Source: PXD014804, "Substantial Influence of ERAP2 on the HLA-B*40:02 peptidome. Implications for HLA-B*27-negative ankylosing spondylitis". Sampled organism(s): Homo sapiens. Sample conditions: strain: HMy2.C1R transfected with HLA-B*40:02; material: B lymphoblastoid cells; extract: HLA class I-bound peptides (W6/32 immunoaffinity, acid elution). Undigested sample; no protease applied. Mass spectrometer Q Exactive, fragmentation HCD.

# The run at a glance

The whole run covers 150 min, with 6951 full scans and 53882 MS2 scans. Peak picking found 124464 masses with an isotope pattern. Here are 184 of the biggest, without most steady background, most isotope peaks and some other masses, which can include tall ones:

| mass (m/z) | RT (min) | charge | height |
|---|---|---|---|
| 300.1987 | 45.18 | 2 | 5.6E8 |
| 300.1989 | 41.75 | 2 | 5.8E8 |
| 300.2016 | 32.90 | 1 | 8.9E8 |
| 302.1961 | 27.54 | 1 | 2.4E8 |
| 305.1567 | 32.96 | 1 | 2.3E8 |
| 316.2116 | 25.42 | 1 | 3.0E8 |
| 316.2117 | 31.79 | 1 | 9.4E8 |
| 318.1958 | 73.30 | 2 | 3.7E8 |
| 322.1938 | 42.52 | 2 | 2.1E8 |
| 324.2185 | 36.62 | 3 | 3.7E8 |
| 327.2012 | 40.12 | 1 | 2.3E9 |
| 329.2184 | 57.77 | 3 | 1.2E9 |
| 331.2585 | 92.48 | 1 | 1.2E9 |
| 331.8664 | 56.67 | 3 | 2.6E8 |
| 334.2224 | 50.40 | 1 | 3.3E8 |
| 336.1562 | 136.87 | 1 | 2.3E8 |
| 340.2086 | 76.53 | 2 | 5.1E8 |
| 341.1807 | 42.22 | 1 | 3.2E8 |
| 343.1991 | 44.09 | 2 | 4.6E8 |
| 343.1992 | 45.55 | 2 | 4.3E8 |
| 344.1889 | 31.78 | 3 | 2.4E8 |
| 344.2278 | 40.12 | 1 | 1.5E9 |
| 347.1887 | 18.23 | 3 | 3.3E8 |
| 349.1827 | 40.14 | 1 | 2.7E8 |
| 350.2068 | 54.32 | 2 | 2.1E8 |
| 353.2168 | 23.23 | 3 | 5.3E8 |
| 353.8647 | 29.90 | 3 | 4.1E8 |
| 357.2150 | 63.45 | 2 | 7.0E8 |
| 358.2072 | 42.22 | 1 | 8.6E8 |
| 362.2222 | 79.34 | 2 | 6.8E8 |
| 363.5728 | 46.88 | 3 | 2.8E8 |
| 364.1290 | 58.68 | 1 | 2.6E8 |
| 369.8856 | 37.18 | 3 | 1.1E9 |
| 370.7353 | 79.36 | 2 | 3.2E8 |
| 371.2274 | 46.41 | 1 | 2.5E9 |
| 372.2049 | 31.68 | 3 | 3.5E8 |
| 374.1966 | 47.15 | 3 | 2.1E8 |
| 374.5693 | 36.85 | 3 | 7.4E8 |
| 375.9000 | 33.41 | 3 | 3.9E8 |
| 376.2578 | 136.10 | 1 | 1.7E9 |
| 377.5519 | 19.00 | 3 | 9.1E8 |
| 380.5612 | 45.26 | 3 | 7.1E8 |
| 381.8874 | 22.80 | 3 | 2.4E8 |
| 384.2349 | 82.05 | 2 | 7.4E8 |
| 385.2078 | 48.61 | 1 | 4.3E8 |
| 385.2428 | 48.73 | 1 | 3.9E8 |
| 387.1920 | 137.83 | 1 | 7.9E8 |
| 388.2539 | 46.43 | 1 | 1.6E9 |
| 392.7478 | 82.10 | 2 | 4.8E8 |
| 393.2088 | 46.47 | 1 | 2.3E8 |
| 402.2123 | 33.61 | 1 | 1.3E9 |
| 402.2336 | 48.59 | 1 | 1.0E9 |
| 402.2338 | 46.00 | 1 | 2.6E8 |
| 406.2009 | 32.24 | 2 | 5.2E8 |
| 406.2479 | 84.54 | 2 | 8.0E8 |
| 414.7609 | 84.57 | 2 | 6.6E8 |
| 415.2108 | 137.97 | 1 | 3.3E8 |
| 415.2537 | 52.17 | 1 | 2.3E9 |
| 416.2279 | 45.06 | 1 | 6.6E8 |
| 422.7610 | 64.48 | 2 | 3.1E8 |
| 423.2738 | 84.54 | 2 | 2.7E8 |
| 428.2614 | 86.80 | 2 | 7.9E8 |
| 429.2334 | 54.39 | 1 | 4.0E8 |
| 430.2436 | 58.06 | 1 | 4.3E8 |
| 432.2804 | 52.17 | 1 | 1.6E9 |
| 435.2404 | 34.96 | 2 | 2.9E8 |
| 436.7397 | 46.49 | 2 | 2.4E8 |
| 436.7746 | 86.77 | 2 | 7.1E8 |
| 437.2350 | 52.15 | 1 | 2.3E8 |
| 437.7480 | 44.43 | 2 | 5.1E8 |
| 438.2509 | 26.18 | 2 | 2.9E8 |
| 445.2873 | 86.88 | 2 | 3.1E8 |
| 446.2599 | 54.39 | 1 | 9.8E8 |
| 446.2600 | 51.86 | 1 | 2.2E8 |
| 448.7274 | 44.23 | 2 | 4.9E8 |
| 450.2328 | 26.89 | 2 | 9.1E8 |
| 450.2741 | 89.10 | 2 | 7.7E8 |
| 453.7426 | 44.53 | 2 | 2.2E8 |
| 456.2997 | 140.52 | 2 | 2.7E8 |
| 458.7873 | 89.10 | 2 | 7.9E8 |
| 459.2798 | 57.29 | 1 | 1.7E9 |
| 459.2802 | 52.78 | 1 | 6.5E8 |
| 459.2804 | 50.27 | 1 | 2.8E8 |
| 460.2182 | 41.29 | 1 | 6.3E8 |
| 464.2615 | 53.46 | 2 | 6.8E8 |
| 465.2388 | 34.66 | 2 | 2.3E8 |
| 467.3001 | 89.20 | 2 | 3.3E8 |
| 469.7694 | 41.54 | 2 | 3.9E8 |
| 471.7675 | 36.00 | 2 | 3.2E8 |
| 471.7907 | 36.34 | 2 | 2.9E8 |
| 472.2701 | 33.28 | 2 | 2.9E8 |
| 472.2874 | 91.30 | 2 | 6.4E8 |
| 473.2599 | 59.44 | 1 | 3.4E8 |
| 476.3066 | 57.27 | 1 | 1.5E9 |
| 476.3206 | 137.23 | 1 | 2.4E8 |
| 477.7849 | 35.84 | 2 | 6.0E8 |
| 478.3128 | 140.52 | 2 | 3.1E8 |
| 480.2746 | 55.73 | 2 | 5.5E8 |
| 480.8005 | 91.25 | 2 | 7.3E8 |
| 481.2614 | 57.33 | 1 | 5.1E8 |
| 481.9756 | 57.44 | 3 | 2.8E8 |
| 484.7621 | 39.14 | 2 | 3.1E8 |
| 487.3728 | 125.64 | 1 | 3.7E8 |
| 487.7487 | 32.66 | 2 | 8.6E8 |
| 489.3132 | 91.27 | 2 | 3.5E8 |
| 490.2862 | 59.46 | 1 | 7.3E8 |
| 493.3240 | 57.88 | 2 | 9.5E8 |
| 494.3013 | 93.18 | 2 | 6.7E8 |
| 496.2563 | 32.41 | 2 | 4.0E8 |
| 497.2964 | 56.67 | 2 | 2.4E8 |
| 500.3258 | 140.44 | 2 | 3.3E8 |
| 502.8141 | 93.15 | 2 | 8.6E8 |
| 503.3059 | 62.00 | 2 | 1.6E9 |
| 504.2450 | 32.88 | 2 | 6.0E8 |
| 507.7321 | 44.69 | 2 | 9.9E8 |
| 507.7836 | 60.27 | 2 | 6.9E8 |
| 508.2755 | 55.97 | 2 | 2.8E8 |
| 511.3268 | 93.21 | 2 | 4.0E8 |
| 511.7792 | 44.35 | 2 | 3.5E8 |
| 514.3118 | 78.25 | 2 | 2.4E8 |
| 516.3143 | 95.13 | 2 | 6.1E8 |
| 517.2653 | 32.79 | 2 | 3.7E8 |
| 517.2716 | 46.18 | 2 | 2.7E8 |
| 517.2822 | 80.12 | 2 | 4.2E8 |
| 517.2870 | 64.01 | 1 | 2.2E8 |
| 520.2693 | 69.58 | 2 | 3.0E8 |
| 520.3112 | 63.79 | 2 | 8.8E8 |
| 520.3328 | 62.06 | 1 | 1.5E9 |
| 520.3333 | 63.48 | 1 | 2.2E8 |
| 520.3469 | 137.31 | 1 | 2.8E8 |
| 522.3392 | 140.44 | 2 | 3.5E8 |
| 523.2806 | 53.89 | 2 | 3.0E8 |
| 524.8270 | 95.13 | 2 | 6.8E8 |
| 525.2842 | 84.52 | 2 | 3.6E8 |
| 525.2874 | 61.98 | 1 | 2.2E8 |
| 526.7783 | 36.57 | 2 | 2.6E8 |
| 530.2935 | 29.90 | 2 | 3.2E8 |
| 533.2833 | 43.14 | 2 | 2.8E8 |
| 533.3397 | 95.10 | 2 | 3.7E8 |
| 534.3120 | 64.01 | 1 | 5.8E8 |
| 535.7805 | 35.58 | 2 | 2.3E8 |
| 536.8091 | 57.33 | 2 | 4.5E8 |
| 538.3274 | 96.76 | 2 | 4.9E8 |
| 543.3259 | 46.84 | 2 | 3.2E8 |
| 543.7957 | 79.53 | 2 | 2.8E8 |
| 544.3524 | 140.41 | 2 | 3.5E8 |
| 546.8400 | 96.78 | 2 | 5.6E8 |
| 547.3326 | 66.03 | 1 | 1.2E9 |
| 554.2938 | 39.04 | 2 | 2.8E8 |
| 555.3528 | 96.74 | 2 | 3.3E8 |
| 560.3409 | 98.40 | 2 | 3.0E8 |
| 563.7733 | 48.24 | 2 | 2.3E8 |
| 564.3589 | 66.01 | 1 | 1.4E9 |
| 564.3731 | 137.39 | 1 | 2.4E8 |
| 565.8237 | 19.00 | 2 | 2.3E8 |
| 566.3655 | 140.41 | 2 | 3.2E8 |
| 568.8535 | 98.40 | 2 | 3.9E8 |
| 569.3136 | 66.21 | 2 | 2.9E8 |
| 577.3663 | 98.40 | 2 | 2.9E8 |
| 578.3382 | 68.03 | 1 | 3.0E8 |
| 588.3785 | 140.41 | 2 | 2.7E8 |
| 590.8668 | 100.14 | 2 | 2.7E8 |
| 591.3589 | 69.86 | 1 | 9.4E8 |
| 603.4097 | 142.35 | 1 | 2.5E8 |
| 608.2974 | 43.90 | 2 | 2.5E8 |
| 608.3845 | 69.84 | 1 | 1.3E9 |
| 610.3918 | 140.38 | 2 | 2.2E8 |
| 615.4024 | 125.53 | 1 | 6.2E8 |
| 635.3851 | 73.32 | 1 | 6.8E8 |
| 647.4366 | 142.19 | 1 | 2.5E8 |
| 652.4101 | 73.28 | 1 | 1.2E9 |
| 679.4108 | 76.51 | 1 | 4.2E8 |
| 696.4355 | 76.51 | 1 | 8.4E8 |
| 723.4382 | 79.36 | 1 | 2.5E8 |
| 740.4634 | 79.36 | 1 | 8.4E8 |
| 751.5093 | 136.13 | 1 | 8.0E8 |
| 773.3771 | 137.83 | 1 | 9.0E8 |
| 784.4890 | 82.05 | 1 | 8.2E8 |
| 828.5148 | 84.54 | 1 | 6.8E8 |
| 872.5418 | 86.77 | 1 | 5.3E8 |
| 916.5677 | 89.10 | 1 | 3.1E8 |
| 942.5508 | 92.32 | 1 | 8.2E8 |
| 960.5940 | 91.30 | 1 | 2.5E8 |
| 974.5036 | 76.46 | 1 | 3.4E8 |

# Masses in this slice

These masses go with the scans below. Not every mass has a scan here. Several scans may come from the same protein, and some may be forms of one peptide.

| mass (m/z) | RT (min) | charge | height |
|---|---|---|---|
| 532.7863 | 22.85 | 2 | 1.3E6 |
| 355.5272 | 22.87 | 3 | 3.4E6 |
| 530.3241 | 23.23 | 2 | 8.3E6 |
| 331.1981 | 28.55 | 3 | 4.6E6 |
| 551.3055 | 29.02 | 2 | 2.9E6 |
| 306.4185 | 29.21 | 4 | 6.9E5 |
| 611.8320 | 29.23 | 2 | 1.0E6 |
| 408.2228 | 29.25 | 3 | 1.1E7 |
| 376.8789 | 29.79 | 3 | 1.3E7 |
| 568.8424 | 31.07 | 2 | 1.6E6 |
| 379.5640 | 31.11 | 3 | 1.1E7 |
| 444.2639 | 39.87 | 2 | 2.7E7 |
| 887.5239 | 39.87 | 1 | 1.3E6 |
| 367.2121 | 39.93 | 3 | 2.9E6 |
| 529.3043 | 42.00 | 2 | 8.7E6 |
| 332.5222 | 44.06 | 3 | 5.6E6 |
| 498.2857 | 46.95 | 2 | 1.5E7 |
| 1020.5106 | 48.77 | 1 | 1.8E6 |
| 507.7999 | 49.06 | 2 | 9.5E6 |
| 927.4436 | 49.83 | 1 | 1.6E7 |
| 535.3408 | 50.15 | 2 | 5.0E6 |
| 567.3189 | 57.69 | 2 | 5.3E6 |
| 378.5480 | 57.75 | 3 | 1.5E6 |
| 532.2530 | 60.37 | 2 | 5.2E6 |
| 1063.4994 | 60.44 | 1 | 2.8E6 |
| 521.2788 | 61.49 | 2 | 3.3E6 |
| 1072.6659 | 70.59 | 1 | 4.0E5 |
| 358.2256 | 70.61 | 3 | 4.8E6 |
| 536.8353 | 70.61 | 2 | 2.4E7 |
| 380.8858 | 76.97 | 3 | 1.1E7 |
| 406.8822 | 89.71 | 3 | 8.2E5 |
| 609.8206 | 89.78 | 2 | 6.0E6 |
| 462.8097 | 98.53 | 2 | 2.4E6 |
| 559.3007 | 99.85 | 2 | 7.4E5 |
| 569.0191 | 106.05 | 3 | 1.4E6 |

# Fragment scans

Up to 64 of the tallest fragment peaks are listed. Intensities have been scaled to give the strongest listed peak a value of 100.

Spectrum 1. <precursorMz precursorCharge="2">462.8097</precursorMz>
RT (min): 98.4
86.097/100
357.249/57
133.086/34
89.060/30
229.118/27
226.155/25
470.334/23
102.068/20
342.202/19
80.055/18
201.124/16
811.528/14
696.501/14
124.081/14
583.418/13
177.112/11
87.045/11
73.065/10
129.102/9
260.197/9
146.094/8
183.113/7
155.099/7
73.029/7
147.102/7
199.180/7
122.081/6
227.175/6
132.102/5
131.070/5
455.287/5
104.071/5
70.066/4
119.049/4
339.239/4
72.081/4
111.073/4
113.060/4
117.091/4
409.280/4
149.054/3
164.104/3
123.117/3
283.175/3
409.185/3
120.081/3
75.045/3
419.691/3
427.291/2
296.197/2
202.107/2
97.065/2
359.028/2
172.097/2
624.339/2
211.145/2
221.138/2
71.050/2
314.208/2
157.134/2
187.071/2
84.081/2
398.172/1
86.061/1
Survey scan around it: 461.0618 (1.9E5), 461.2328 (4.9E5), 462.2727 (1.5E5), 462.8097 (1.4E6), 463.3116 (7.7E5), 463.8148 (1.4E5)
Putative peptide: LDLLLPKL
Reliability: very high
Protein: Adenylosuccinate lyase (ADSL, P30566)
Ion assignments: 132.102 y1; 260.197 y2; 357.249 y3; 470.334 y4; 583.418 y5; 696.501 y6; 811.528 y7; 229.118 b2; 342.202 b3; 455.287 b4; 339.239 y3-H2O; 201.124 a2; 314.208 a3; 427.291 a4; 199.180 internal LL-CO; 211.145 internal LP; 226.155 internal PK; 227.175 internal LL; 70.066 immonium P; 84.081 immonium K-NH3; 86.097 immonium L/I

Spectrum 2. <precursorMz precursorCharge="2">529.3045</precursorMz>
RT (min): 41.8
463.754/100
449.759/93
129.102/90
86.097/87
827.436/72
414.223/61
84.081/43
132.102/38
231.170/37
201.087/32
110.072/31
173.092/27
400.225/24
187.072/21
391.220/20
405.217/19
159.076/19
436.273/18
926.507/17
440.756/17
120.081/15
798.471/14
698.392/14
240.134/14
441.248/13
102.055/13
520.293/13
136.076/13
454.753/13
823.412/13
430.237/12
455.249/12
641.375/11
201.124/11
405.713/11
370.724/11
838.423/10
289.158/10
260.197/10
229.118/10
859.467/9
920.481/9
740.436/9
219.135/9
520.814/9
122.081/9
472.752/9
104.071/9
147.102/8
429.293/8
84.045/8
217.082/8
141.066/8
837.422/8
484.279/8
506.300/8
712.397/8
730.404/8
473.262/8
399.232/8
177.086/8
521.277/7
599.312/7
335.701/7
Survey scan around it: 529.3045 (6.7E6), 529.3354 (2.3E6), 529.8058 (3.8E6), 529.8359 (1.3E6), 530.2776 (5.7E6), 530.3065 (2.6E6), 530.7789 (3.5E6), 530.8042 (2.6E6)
Putative peptide: GEKRNLEVL
Reliability: moderate
Protein: Integrator complex subunit 1 (INTS1, Q8N201), if the peptide is right
Ion assignments: 132.102 y1; 231.170 y2; 436.273 y7²⁺; 187.072 b2; 698.392 b6; 827.436 b7; 414.223 b7²⁺; 926.507 b8; 463.754 b8²⁺; 405.217 b7-H2O²⁺; 405.713 b7-NH3²⁺; 454.753 b8-H2O²⁺; 159.076 a2; 520.293 p-H2O²⁺; 201.124 internal EV-CO; 229.118 internal EV; 84.045 immonium E-H2O; 84.081 immonium K-NH3; 86.097 immonium L/I; 102.055 immonium E

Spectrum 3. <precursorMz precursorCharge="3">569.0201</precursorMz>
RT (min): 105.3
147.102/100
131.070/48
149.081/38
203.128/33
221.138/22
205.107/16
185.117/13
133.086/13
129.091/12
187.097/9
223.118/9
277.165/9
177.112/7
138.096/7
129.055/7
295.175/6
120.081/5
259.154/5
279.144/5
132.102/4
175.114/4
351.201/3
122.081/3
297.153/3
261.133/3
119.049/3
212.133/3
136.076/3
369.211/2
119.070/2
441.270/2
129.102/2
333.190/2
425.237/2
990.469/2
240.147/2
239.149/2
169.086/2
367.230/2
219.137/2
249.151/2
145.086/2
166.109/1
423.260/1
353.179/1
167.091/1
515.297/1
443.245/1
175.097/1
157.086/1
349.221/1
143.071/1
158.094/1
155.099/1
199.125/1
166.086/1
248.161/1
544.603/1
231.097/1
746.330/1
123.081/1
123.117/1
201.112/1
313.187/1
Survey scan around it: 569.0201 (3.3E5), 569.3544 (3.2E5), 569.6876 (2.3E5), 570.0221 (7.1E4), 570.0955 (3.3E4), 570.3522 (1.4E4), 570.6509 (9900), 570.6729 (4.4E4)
Putative peptide: none found

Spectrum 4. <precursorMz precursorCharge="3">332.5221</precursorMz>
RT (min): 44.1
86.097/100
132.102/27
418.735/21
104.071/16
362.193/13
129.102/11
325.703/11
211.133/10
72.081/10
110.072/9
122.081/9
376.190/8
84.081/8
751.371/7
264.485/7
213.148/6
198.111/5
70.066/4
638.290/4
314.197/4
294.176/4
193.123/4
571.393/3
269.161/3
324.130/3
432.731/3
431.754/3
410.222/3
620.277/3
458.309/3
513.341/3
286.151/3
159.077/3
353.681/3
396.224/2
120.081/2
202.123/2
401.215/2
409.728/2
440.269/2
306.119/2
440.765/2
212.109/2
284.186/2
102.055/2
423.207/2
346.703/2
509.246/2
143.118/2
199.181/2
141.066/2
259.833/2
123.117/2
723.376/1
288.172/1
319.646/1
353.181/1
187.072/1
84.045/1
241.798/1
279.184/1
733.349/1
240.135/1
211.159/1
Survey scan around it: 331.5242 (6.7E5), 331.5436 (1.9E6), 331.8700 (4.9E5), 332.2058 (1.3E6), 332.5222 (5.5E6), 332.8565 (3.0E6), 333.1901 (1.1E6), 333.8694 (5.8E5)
Putative peptide: GEHGKEILL
Reliability: high
Other possibilities: ADHVQSLLL (very low)
Protein: A-kinase anchor protein 9 (AKAP9, Q99996)
Ion assignments for the leading candidate: 132.102 y1; 187.072 b2; 324.130 b3; 509.246 b5; 638.290 b6; 319.646 b6²⁺; 751.371 b7; 376.190 b7²⁺; 432.731 b8²⁺; 306.119 b3-H2O; 620.277 b6-H2O; 159.077 a2; 723.376 a7; 84.045 immonium E-H2O; 84.081 immonium K-NH3; 86.097 immonium L/I; 102.055 immonium E; 110.072 immonium H

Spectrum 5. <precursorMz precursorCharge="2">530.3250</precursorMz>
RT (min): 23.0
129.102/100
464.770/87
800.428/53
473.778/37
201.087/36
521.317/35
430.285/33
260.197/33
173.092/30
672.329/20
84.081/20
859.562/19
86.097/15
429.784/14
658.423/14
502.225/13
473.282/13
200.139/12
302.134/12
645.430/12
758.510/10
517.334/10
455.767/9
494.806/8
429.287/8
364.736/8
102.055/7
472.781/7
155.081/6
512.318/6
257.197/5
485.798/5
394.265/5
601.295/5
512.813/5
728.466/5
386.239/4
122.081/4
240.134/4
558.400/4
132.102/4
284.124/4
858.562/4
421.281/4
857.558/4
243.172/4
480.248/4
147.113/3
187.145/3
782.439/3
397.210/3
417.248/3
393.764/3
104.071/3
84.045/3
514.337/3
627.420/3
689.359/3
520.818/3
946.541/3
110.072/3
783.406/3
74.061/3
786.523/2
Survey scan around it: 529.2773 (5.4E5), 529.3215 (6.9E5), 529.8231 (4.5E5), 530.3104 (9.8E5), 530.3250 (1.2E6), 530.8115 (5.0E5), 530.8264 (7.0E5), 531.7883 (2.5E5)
Putative peptide: AETLKKEKL
Reliability: very high
Protein: Gamma-interferon-inducible protein 16 (IFI16, Q16666)
Ion assignments: 132.102 y1; 260.197 y2; 517.334 y4; 645.430 y5; 758.510 y6; 859.562 y7; 430.285 y7²⁺; 494.806 y8²⁺; 201.087 b2; 302.134 b3; 243.172 y2-NH3; 627.420 y5-H2O; 421.281 y7-H2O²⁺; 485.798 y8-H2O²⁺; 284.124 b3-H2O; 397.210 b4-H2O; 782.439 b7-H2O; 455.767 b8-H2O²⁺; 173.092 a2; 521.317 p-H2O²⁺; 257.197 internal KK; 386.239 internal KKE; 514.337 internal KKEK; 74.061 immonium T; 84.045 immonium E-H2O; 84.081 immonium K-NH3; 86.097 immonium L/I; 102.055 immonium E
Probably mixed in: RETDVAKKI/2 at m/z 530.31, with 502.225 b4; 558.400 y5; 601.295 b5; 672.329 b6; 800.428 b7

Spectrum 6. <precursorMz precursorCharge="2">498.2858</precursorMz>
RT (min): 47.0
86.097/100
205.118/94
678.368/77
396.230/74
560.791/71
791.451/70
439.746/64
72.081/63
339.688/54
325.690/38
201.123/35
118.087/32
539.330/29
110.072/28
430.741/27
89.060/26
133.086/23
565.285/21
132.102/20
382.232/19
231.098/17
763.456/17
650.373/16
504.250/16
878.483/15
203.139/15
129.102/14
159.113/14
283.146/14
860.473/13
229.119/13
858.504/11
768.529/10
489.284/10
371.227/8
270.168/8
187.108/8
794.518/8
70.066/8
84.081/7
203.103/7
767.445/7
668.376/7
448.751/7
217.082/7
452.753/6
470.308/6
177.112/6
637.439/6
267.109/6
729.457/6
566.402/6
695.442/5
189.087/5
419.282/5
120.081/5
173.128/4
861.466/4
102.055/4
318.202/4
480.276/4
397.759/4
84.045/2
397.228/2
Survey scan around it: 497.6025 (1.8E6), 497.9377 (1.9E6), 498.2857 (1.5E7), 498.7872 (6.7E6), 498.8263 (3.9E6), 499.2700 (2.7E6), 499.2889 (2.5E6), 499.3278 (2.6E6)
Putative peptide: HERAAILSV
Reliability: very high
Protein: GATOR1 complex protein NPRL3 (NPRL3, Q12980)
Ion assignments: 118.087 y1; 205.118 y2; 318.202 y3; 729.457 y7; 858.504 y8; 267.109 b2; 565.285 b5; 283.146 b5²⁺; 678.368 b6; 339.688 b6²⁺; 791.451 b7; 396.230 b7²⁺; 878.483 b8; 439.746 b8²⁺; 187.108 y2-H2O; 860.473 b8-H2O; 861.466 b8-NH3; 430.741 b8-H2O²⁺; 650.373 a6; 763.456 a7; 489.284 p-H2O²⁺; 173.128 internal LS-CO; 201.123 internal LS; 72.081 immonium V; 84.045 immonium E-H2O; 86.097 immonium L/I; 102.055 immonium E; 110.072 immonium H

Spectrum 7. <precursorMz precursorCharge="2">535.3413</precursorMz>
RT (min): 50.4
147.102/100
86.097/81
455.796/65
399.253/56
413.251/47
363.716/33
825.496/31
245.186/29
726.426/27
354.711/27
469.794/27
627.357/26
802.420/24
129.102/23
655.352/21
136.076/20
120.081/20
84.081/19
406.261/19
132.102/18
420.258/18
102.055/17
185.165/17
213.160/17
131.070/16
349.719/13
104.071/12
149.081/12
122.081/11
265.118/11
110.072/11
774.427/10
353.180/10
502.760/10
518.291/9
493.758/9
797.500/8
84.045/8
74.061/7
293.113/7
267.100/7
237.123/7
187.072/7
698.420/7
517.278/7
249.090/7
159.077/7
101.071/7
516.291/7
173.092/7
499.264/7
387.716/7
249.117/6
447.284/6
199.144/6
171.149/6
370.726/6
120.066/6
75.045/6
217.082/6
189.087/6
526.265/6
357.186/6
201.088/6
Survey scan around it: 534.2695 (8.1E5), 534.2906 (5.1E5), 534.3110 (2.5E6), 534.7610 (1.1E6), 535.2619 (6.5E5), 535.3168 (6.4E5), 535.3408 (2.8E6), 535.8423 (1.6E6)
Putative peptide: REVNKVVIL
Reliability: very high
Protein: E3 ubiquitin-protein ligase TRIM56 (TRIM56, Q9BRZ2)
Ion assignments: 132.102 y1; 245.186 y2; 499.264 b4; 627.357 b5; 726.426 b6; 363.716 b6²⁺; 825.496 b7; 413.251 b7²⁺; 469.794 b8²⁺; 354.711 b6-H2O²⁺; 797.500 a7; 84.045 immonium E-H2O; 84.081 immonium K-NH3; 86.097 immonium L/I; 102.055 immonium E

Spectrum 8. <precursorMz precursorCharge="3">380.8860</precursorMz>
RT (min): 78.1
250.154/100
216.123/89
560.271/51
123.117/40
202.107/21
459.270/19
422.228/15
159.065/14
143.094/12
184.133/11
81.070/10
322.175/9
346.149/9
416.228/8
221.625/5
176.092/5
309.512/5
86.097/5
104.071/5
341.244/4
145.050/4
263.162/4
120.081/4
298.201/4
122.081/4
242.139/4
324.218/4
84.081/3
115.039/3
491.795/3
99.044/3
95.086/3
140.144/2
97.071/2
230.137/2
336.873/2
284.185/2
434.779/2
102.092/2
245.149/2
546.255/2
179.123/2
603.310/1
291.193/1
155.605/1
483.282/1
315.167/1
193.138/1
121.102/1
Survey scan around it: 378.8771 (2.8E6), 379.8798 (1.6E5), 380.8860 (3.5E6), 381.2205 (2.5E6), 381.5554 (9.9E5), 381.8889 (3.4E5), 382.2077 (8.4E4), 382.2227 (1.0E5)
Putative peptide: unknown

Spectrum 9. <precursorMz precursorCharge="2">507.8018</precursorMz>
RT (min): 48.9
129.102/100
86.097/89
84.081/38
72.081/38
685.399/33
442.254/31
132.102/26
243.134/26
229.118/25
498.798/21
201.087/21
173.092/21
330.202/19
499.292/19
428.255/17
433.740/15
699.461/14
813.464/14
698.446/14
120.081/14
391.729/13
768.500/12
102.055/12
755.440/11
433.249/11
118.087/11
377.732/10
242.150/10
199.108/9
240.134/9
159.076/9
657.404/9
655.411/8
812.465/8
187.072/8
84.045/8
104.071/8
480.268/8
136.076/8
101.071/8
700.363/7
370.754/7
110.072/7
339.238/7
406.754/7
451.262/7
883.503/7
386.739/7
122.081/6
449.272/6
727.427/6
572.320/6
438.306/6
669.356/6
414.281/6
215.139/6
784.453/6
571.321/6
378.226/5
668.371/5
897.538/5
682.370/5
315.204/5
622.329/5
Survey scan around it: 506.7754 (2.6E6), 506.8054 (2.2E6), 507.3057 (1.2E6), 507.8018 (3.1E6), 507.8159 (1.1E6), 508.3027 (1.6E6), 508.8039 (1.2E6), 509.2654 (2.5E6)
Putative peptide: KERASLPTL
Reliability: moderate
Protein: Adenylosuccinate lyase (ADSL, P30566), if the peptide is right
Ion assignments: 132.102 y1; 330.202 y3; 572.320 b5; 685.399 b6; 391.729 b7²⁺; 883.503 b8; 442.254 b8²⁺; 215.139 y2-H2O; 240.134 b2-H2O; 668.371 b6-NH3; 433.249 b8-H2O²⁺; 433.740 b8-NH3²⁺; 657.404 a6; 498.798 p-H2O²⁺; 499.292 p-NH3²⁺; 84.045 immonium E-H2O; 84.081 immonium K-NH3; 86.097 immonium L/I; 102.055 immonium E

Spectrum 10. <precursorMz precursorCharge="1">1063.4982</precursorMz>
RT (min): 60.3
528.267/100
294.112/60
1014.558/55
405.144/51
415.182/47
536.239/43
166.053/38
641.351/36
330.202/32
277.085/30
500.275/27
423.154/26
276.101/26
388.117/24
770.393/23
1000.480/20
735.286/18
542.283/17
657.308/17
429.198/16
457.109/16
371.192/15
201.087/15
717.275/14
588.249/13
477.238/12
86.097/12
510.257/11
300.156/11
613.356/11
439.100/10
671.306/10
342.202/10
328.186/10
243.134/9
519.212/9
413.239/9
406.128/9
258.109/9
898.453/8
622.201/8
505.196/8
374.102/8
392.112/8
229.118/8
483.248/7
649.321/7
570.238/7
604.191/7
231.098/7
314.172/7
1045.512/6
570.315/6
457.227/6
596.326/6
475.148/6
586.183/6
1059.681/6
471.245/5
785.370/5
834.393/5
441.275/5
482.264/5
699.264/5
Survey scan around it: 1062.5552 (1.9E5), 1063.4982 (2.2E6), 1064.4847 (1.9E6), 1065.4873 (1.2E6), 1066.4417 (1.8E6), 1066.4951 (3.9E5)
Putative peptide: AEVDIIEQM(ox)
Reliability: very high
Protein: ELL-associated factor 1 (EAF1, Q96JC9)
Ion assignments: 166.053 y1; 294.112 y2; 423.154 y3; 536.239 y4; 649.321 y5; 201.087 b2; 300.156 b3; 415.182 b4; 528.267 b5; 641.351 b6; 770.393 b7; 898.453 b8; 276.101 y2-H2O; 405.144 y3-H2O; 519.212 y4-NH3; 510.257 b5-H2O; 500.275 a5; 613.356 a6; 229.118 internal EV; 243.134 internal IE; 258.109 internal EQ; 328.186 internal VDI; 342.202 internal DII; 371.192 internal IEQ; 457.227 internal EVDI; 471.245 internal DIIE; 86.097 immonium L/I
Probably mixed in: TEIEDM(ox)PTL/1 at m/z 1064.48, with 231.098 b2; 330.202 y3; 477.238 y4; 588.249 b5; 735.286 b6; 834.393 y7

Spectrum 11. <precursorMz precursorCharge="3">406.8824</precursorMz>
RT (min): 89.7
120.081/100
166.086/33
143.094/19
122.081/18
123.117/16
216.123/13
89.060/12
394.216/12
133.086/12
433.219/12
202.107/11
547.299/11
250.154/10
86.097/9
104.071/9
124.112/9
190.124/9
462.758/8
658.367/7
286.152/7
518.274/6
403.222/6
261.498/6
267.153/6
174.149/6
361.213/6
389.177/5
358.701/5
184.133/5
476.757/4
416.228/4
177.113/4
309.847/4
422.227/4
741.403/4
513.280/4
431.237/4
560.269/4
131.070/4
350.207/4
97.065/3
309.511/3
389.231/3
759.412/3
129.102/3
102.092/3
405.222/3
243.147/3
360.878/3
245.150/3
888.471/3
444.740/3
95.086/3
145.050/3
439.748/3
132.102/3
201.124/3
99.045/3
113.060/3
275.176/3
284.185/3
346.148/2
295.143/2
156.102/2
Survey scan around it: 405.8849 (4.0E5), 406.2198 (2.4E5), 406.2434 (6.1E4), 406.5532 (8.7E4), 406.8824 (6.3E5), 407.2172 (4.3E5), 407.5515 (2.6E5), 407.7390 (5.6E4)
Putative peptide: REFPKFFTF
Reliability: very high
Protein: Acetyl-CoA carboxylase 1 (ACACA, Q13085)
Ion assignments: 166.086 y1; 286.152 b2; 433.219 b3; 658.367 b5; 403.222 b6²⁺; 476.757 b7²⁺; 394.216 b6-H2O²⁺; 518.274 b8-H2O²⁺; 405.222 a3; 120.081 immonium F

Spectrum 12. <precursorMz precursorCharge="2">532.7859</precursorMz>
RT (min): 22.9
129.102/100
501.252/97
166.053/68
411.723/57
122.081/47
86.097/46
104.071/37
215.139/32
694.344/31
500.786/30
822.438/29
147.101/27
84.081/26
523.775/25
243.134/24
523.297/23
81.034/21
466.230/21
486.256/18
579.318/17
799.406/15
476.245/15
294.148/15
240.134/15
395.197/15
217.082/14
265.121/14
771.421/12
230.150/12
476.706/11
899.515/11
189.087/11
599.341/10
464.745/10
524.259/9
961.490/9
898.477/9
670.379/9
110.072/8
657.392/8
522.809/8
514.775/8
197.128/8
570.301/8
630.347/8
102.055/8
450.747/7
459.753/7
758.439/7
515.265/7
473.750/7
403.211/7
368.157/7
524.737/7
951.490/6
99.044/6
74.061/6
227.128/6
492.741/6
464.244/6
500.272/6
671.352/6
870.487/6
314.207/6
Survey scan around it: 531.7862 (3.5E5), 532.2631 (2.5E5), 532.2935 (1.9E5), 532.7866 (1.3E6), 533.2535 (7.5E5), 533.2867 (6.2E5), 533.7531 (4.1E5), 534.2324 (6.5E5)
Putative peptide: LEKDIATKM(ox)
Reliability: very high
Protein: GATOR2 complex protein MIOS (MIOS, Q9NXC5)
Ion assignments: 166.053 y1; 294.148 y2; 395.197 y3; 466.230 y4; 579.318 y5; 694.344 y6; 822.438 y7; 411.723 y7²⁺; 951.490 y8; 476.245 y8²⁺; 243.134 b2; 486.256 b4; 599.341 b5; 670.379 b6; 771.421 b7; 899.515 b8; 230.150 y2-CH4SO; 630.347 y6-CH4SO; 758.439 y7-CH4SO; 403.211 y7-NH3²⁺; 215.139 a2; 500.786 p-CH4SO²⁺; 523.775 p-H2O²⁺; 74.061 immonium T; 84.081 immonium K-NH3; 86.097 immonium L/I; 102.055 immonium E

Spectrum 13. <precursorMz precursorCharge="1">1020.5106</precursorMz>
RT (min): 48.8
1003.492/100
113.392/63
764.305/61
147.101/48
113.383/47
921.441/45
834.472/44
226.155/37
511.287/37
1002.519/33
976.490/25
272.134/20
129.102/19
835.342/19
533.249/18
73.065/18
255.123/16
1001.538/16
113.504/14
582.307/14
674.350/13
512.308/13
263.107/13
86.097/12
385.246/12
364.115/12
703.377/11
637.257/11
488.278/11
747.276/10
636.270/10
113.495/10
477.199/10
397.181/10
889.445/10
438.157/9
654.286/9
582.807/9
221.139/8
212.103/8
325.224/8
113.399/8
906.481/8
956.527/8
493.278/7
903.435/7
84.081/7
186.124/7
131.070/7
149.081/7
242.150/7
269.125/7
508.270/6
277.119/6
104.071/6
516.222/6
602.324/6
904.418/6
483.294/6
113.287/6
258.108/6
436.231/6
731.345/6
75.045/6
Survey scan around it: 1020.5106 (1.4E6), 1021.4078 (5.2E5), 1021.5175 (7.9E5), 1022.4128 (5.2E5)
Putative peptide: RDFNPTATV
Reliability: very high
Protein: Hexokinase-1 (HK1, P19367)
Ion assignments: 488.278 y5; 602.324 y6; 272.134 b2; 533.249 b4; 731.345 b6; 903.435 b8; 516.222 b4-NH3; 1002.519 p-H2O; 1003.492 p-NH3

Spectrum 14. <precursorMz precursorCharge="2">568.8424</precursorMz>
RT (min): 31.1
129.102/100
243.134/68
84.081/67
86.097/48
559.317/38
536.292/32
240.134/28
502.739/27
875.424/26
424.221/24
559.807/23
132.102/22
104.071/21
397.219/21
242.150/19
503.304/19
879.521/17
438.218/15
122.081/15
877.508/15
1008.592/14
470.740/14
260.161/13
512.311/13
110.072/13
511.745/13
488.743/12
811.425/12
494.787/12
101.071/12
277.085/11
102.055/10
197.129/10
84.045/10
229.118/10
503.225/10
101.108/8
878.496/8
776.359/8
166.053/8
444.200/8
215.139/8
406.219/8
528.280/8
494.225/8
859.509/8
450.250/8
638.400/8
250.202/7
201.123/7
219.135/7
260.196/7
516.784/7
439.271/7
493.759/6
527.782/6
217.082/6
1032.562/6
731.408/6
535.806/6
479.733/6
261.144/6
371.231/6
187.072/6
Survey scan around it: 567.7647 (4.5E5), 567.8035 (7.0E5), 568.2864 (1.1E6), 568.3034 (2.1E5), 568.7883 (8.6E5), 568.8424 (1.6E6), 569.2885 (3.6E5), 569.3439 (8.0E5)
Putative peptide: KELQKIHQL
Reliability: very high
Protein: A-kinase anchor protein 9 (AKAP9, Q99996)
Ion assignments: 132.102 y1; 260.161 y2; 397.219 y3; 638.400 y5; 1008.592 y8; 371.231 b3; 877.508 b7; 439.271 b7²⁺; 503.304 b8²⁺; 242.150 y2-H2O; 243.134 y2-NH3; 240.134 b2-H2O; 859.509 b7-H2O; 494.787 b8-NH3²⁺; 101.108 a1; 84.045 immonium E-H2O; 84.081 immonium K-NH3; 86.097 immonium L/I; 101.071 immonium Q; 102.055 immonium E; 110.072 immonium H

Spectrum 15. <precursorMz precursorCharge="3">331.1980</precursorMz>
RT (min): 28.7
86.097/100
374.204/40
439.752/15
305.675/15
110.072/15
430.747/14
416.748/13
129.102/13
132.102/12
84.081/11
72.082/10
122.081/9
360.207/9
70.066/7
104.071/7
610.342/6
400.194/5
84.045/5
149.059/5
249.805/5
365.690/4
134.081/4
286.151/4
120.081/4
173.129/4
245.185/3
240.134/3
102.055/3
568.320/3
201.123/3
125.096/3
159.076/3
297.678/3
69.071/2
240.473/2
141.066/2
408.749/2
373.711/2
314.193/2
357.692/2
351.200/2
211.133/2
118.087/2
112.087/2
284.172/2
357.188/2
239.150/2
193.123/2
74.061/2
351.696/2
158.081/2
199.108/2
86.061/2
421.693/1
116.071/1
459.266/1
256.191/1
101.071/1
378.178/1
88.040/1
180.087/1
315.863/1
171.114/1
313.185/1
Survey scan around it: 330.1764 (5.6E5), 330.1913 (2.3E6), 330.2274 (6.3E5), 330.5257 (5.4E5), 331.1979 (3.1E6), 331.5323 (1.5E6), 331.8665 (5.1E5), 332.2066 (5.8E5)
Putative peptide: REAPRHLL
Reliability: very high
Protein: Ribonuclease P protein subunit p40 (RPP40, O75818)
Ion assignments: 132.102 y1; 245.185 y2; 286.151 b2; 357.188 b3; 610.342 b5; 305.675 b5²⁺; 374.204 b6²⁺; 430.747 b7²⁺; 365.690 b6-NH3²⁺; 70.066 immonium P; 84.045 immonium E-H2O; 86.097 immonium L/I; 102.055 immonium E; 110.072 immonium H; 112.087 immonium R-NH3

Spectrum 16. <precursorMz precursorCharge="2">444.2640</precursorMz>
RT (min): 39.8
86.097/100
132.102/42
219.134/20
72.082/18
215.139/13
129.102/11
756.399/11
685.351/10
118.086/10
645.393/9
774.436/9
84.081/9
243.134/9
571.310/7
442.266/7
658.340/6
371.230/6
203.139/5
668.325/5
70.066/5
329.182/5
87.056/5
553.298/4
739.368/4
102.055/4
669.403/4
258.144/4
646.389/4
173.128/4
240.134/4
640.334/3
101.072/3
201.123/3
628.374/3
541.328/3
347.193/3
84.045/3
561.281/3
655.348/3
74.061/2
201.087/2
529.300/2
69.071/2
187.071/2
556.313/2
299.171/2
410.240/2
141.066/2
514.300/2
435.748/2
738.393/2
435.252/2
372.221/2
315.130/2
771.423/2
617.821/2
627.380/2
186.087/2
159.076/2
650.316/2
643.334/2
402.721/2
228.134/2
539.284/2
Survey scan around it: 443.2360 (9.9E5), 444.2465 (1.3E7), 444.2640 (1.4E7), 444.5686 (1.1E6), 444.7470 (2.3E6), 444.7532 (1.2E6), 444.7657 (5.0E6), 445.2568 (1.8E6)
Putative peptide: IEKAVQSL
Reliability: very high
Protein: Actin-related protein 2/3 complex subunit 5 (ARPC5, O15511)
Ion assignments: 132.102 y1; 219.134 y2; 347.193 y3; 645.393 y6; 774.436 y7; 243.134 b2; 371.230 b3; 442.266 b4; 201.123 y2-H2O; 329.182 y3-H2O; 627.380 y6-H2O; 215.139 a2; 435.748 p-NH3²⁺; 228.134 internal VQ; 240.134 internal EK-H2O; 258.144 internal EK; 299.171 internal AVQ; 72.082 immonium V; 84.045 immonium E-H2O; 84.081 immonium K-NH3; 86.097 immonium L/I; 101.072 immonium Q; 102.055 immonium E

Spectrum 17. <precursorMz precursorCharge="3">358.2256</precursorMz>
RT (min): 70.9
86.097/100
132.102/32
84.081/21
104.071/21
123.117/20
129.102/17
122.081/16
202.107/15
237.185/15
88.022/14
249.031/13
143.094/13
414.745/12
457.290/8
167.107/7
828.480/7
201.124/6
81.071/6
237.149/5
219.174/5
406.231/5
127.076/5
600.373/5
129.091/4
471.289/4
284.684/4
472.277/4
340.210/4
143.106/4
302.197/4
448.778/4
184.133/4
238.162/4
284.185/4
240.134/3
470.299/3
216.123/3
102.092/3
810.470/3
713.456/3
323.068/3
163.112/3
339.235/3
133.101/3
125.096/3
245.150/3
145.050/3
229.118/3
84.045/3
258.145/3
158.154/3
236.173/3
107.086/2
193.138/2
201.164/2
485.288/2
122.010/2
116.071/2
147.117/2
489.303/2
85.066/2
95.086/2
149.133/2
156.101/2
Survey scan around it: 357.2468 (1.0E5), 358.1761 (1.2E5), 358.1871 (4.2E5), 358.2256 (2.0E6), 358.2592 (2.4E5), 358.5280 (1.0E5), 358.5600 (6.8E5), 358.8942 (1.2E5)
Putative peptide: KETLKIDIL
Reliability: very high
Protein: Gamma-interferon-inducible protein 16 (IFI16, Q16666)
Ion assignments: 132.102 y1; 258.145 b2; 472.277 b4; 600.373 b5; 713.456 b6; 828.480 b7; 414.745 b7²⁺; 471.289 b8²⁺; 240.134 b2-H2O; 810.470 b7-H2O; 406.231 b7-NH3²⁺; 470.299 internal LKID; 84.045 immonium E-H2O; 84.081 immonium K-NH3; 86.097 immonium L/I

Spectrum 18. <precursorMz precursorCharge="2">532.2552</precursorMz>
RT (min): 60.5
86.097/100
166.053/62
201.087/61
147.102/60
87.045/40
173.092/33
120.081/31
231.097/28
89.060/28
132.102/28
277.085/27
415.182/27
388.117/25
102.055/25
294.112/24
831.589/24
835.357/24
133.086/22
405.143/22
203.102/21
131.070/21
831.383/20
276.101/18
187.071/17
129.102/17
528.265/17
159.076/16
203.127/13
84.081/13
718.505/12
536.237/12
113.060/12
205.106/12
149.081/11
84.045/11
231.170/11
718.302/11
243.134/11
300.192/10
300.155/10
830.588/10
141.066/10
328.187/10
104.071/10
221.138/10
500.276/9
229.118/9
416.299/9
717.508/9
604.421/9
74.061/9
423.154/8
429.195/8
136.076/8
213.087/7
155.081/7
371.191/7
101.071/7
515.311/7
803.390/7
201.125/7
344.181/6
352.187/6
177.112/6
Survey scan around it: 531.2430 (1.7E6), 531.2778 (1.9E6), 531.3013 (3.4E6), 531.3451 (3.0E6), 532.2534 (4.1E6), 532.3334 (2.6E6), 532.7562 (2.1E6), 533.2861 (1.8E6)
The same neutral mass as scan 10, at another charge and at about the same time. Shared peaks include that scan's b2, b3, b4, b5, y1, y2, y3 and y4.
Putative peptide: AEVDIIEQM(ox)
Reliability: very high
Protein: ELL-associated factor 1 (EAF1, Q96JC9)
Ion assignments: 166.053 y1; 294.112 y2; 423.154 y3; 536.237 y4; 201.087 b2; 300.155 b3; 415.182 b4; 528.265 b5; 276.101 y2-H2O; 277.085 y2-NH3; 405.143 y3-H2O; 173.092 a2; 328.187 internal VDI; 371.191 internal IEQ; 84.045 immonium E-H2O; 86.097 immonium L/I; 101.071 immonium Q; 102.055 immonium E

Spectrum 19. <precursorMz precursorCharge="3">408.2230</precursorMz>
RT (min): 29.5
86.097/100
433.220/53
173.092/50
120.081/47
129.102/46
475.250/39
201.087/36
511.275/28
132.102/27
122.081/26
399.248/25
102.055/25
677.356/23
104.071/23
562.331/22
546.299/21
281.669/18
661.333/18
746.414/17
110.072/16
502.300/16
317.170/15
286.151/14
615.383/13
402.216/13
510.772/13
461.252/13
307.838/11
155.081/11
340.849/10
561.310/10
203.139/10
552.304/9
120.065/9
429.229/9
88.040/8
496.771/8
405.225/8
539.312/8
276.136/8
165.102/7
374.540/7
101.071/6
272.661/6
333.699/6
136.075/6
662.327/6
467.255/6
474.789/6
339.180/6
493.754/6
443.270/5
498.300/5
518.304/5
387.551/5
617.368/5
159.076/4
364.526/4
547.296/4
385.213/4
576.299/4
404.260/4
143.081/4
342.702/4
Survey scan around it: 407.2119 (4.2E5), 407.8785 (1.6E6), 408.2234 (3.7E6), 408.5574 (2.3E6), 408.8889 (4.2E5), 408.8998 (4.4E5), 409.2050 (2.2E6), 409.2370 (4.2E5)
Putative peptide: REFLDGTRKT
Reliability: very high
Protein: Protein PML (PML, P29590)
Ion assignments: 120.065 y1; 404.260 y3; 562.331 y5; 281.669 y5²⁺; 677.356 y6; 339.180 y6²⁺; 286.151 b2; 433.220 b3; 546.299 b4; 661.333 b5; 552.304 b9²⁺; 102.055 y1-H2O; 272.661 y5-H2O²⁺; 405.225 a3; 402.216 p-H2O³⁺; 443.270 internal GTRK; 86.097 immonium L/I; 88.040 immonium D; 120.081 immonium F

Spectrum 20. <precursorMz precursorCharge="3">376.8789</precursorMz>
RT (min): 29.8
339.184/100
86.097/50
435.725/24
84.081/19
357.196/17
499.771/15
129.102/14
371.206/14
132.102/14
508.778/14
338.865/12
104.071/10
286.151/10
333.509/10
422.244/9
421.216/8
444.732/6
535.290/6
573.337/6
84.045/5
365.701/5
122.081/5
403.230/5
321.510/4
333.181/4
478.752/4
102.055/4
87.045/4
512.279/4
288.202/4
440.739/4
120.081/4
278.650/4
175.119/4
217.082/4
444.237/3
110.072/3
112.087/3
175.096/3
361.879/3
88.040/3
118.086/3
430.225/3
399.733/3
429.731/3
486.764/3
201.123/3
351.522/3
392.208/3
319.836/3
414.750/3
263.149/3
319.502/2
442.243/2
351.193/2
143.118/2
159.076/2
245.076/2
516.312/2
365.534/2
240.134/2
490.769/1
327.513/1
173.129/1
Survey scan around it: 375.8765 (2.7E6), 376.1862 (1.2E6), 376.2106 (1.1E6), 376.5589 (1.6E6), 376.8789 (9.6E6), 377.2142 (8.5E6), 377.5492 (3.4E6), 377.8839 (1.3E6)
Putative peptide: RENRGLDRL
Reliability: very high
Protein: Hexokinase-1 (HK1, P19367)
Ion assignments: 132.102 y1; 288.202 y2; 403.230 y3; 516.312 y4; 573.337 y5; 422.244 y7²⁺; 486.764 y8²⁺; 286.151 b2; 278.650 b4²⁺; 421.216 b7²⁺; 371.206 p-NH3³⁺; 442.243 internal RGLD; 84.045 immonium E-H2O; 86.097 immonium L/I; 88.040 immonium D; 102.055 immonium E; 112.087 immonium R-NH3

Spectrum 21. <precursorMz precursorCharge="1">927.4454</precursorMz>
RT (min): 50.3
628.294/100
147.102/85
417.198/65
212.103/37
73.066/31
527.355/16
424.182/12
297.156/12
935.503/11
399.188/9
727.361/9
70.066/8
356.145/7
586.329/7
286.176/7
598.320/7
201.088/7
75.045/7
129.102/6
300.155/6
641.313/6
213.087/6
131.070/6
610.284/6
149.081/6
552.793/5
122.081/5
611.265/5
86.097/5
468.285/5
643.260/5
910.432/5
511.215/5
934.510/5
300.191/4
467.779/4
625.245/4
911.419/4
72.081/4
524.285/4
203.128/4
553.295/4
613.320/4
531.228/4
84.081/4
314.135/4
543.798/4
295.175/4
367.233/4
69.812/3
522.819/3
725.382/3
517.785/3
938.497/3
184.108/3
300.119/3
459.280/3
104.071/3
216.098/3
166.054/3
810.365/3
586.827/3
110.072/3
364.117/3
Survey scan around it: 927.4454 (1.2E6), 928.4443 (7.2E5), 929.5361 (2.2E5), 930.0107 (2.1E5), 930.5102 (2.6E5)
Putative peptide: AEVPNPDSV
Reliability: very high
Protein: Lysine-specific demethylase 4C (KDM4C, Q9H3R0)
Ion assignments: 417.198 y4; 628.294 y6; 727.361 y7; 201.088 b2; 300.155 b3; 810.365 b8; 399.188 y4-H2O; 610.284 y6-H2O; 611.265 y6-NH3; 300.119 internal PDS; 424.182 internal PNPD; 511.215 internal PNPDS; 70.066 immonium P; 72.081 immonium V

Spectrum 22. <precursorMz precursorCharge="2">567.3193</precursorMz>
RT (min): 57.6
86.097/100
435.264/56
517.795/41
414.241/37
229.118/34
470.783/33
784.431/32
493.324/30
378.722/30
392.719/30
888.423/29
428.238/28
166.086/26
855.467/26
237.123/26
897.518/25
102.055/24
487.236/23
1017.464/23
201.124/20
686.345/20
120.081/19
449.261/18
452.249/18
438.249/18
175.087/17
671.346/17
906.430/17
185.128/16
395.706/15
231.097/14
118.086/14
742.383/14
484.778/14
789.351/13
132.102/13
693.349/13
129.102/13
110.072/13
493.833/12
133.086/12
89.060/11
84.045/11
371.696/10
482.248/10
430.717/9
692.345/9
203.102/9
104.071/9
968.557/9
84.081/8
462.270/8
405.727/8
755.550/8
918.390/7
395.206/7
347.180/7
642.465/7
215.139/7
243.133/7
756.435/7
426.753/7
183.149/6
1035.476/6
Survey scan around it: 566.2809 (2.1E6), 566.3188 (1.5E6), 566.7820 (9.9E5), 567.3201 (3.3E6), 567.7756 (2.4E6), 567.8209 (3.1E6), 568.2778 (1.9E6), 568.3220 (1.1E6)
Putative peptide: REKQEILAF
Reliability: very high
Protein: Integrator complex subunit 1 (INTS1, Q8N201)
Ion assignments: 166.086 y1; 237.123 y2; 671.346 b5; 784.431 b6; 392.719 b6²⁺; 897.518 b7; 449.261 b7²⁺; 968.557 b8; 484.778 b8²⁺; 756.435 a6; 84.045 immonium E-H2O; 84.081 immonium K-NH3; 86.097 immonium L/I; 102.055 immonium E; 120.081 immonium F

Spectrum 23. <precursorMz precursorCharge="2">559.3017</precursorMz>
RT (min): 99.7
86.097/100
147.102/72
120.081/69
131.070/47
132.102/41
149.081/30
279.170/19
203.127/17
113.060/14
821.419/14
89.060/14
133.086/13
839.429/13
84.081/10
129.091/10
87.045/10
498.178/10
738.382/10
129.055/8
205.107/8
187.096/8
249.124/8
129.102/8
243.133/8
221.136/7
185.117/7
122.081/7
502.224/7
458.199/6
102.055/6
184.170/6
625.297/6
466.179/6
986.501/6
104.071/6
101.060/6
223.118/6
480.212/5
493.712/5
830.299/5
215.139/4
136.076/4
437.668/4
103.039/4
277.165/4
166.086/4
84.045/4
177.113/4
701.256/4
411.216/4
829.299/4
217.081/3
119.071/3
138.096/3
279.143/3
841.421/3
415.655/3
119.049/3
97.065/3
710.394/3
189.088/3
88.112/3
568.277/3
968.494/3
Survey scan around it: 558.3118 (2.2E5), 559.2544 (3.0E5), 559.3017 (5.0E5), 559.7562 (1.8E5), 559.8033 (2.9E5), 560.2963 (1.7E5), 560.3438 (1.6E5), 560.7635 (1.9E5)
Putative peptide: KEYFGITFI
Reliability: very high
Protein: FERM domain-containing protein 4B (FRMD4B, Q9Y2L6)
Ion assignments: 132.102 y1; 279.170 y2; 568.277 b4; 625.297 b5; 738.382 b6; 839.429 b7; 986.501 b8; 821.419 b7-H2O; 411.216 b7-H2O²⁺; 968.494 b8-H2O; 84.045 immonium E-H2O; 84.081 immonium K-NH3; 86.097 immonium L/I; 102.055 immonium E; 120.081 immonium F; 136.076 immonium Y

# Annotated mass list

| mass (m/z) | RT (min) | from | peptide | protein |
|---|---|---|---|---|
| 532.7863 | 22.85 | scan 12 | LEKDIATKM(ox) | MIOS |
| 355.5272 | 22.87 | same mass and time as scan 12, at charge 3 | LEKDIATKM(ox) | MIOS |
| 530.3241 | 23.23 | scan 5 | AETLKKEKL | IFI16 |
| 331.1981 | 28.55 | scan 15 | REAPRHLL | RPP40 |
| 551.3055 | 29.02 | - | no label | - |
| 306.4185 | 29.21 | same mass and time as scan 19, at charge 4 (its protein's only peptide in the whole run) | REFLDGTRKT | PML (rests on one peptide) |
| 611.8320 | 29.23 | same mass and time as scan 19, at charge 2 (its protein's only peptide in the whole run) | REFLDGTRKT | PML (rests on one peptide) |
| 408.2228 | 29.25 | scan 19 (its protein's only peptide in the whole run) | REFLDGTRKT | PML (rests on one peptide) |
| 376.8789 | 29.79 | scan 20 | RENRGLDRL | HK1 |
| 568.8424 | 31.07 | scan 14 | KELQKIHQL | AKAP9 |
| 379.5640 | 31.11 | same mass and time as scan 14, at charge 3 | KELQKIHQL | AKAP9 |
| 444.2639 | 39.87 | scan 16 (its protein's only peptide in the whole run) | IEKAVQSL | ARPC5 (rests on one peptide) |
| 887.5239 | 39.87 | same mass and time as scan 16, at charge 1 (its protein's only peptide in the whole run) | IEKAVQSL | ARPC5 (rests on one peptide) |
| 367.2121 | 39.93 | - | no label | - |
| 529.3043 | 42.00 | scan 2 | GEKRNLEVL (uncertain) | INTS1, if the peptide is right |
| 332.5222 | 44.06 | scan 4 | GEHGKEILL | AKAP9 |
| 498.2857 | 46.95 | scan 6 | HERAAILSV | NPRL3 |
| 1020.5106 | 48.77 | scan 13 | RDFNPTATV | HK1 |
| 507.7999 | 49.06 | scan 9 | KERASLPTL (uncertain) | ADSL, if the peptide is right |
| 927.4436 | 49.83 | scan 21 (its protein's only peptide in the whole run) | AEVPNPDSV | KDM4C (rests on one peptide) |
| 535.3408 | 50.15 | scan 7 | REVNKVVIL | TRIM56 |
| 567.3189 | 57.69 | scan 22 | REKQEILAF | INTS1 |
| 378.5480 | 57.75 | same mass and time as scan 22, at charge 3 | REKQEILAF | INTS1 |
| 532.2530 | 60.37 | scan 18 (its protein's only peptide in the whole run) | AEVDIIEQM(ox) | EAF1 (rests on one peptide) |
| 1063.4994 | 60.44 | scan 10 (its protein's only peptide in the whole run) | AEVDIIEQM(ox) | EAF1 (rests on one peptide) |
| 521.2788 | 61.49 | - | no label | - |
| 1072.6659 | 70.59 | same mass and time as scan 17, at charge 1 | KETLKIDIL | IFI16 |
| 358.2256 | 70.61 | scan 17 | KETLKIDIL | IFI16 |
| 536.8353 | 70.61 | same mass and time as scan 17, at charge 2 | KETLKIDIL | IFI16 |
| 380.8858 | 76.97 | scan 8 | no label | - |
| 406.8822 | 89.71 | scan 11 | REFPKFFTF | ACACA |
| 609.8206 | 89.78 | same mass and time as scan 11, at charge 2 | REFPKFFTF | ACACA |
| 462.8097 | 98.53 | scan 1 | LDLLLPKL | ADSL |
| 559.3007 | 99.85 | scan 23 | KEYFGITFI | FRMD4B |
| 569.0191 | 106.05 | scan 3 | no label | - |

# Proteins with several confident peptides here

- Scans 4 and 14: 2 peptides of A-kinase anchor protein 9 (AKAP9, Q99996). These scans cover residues 1159-1167 and 1522-1530 of its 3907 residues.
- Scans 5 and 17: 2 peptides of Gamma-interferon-inducible protein 16 (IFI16, Q16666). These scans cover residues 79-87 and 299-307 of its 785 residues.
- Scans 13 and 20: 2 peptides of Hexokinase-1 (HK1, P19367). These scans cover residues 53-61 and 846-854 of its 917 residues.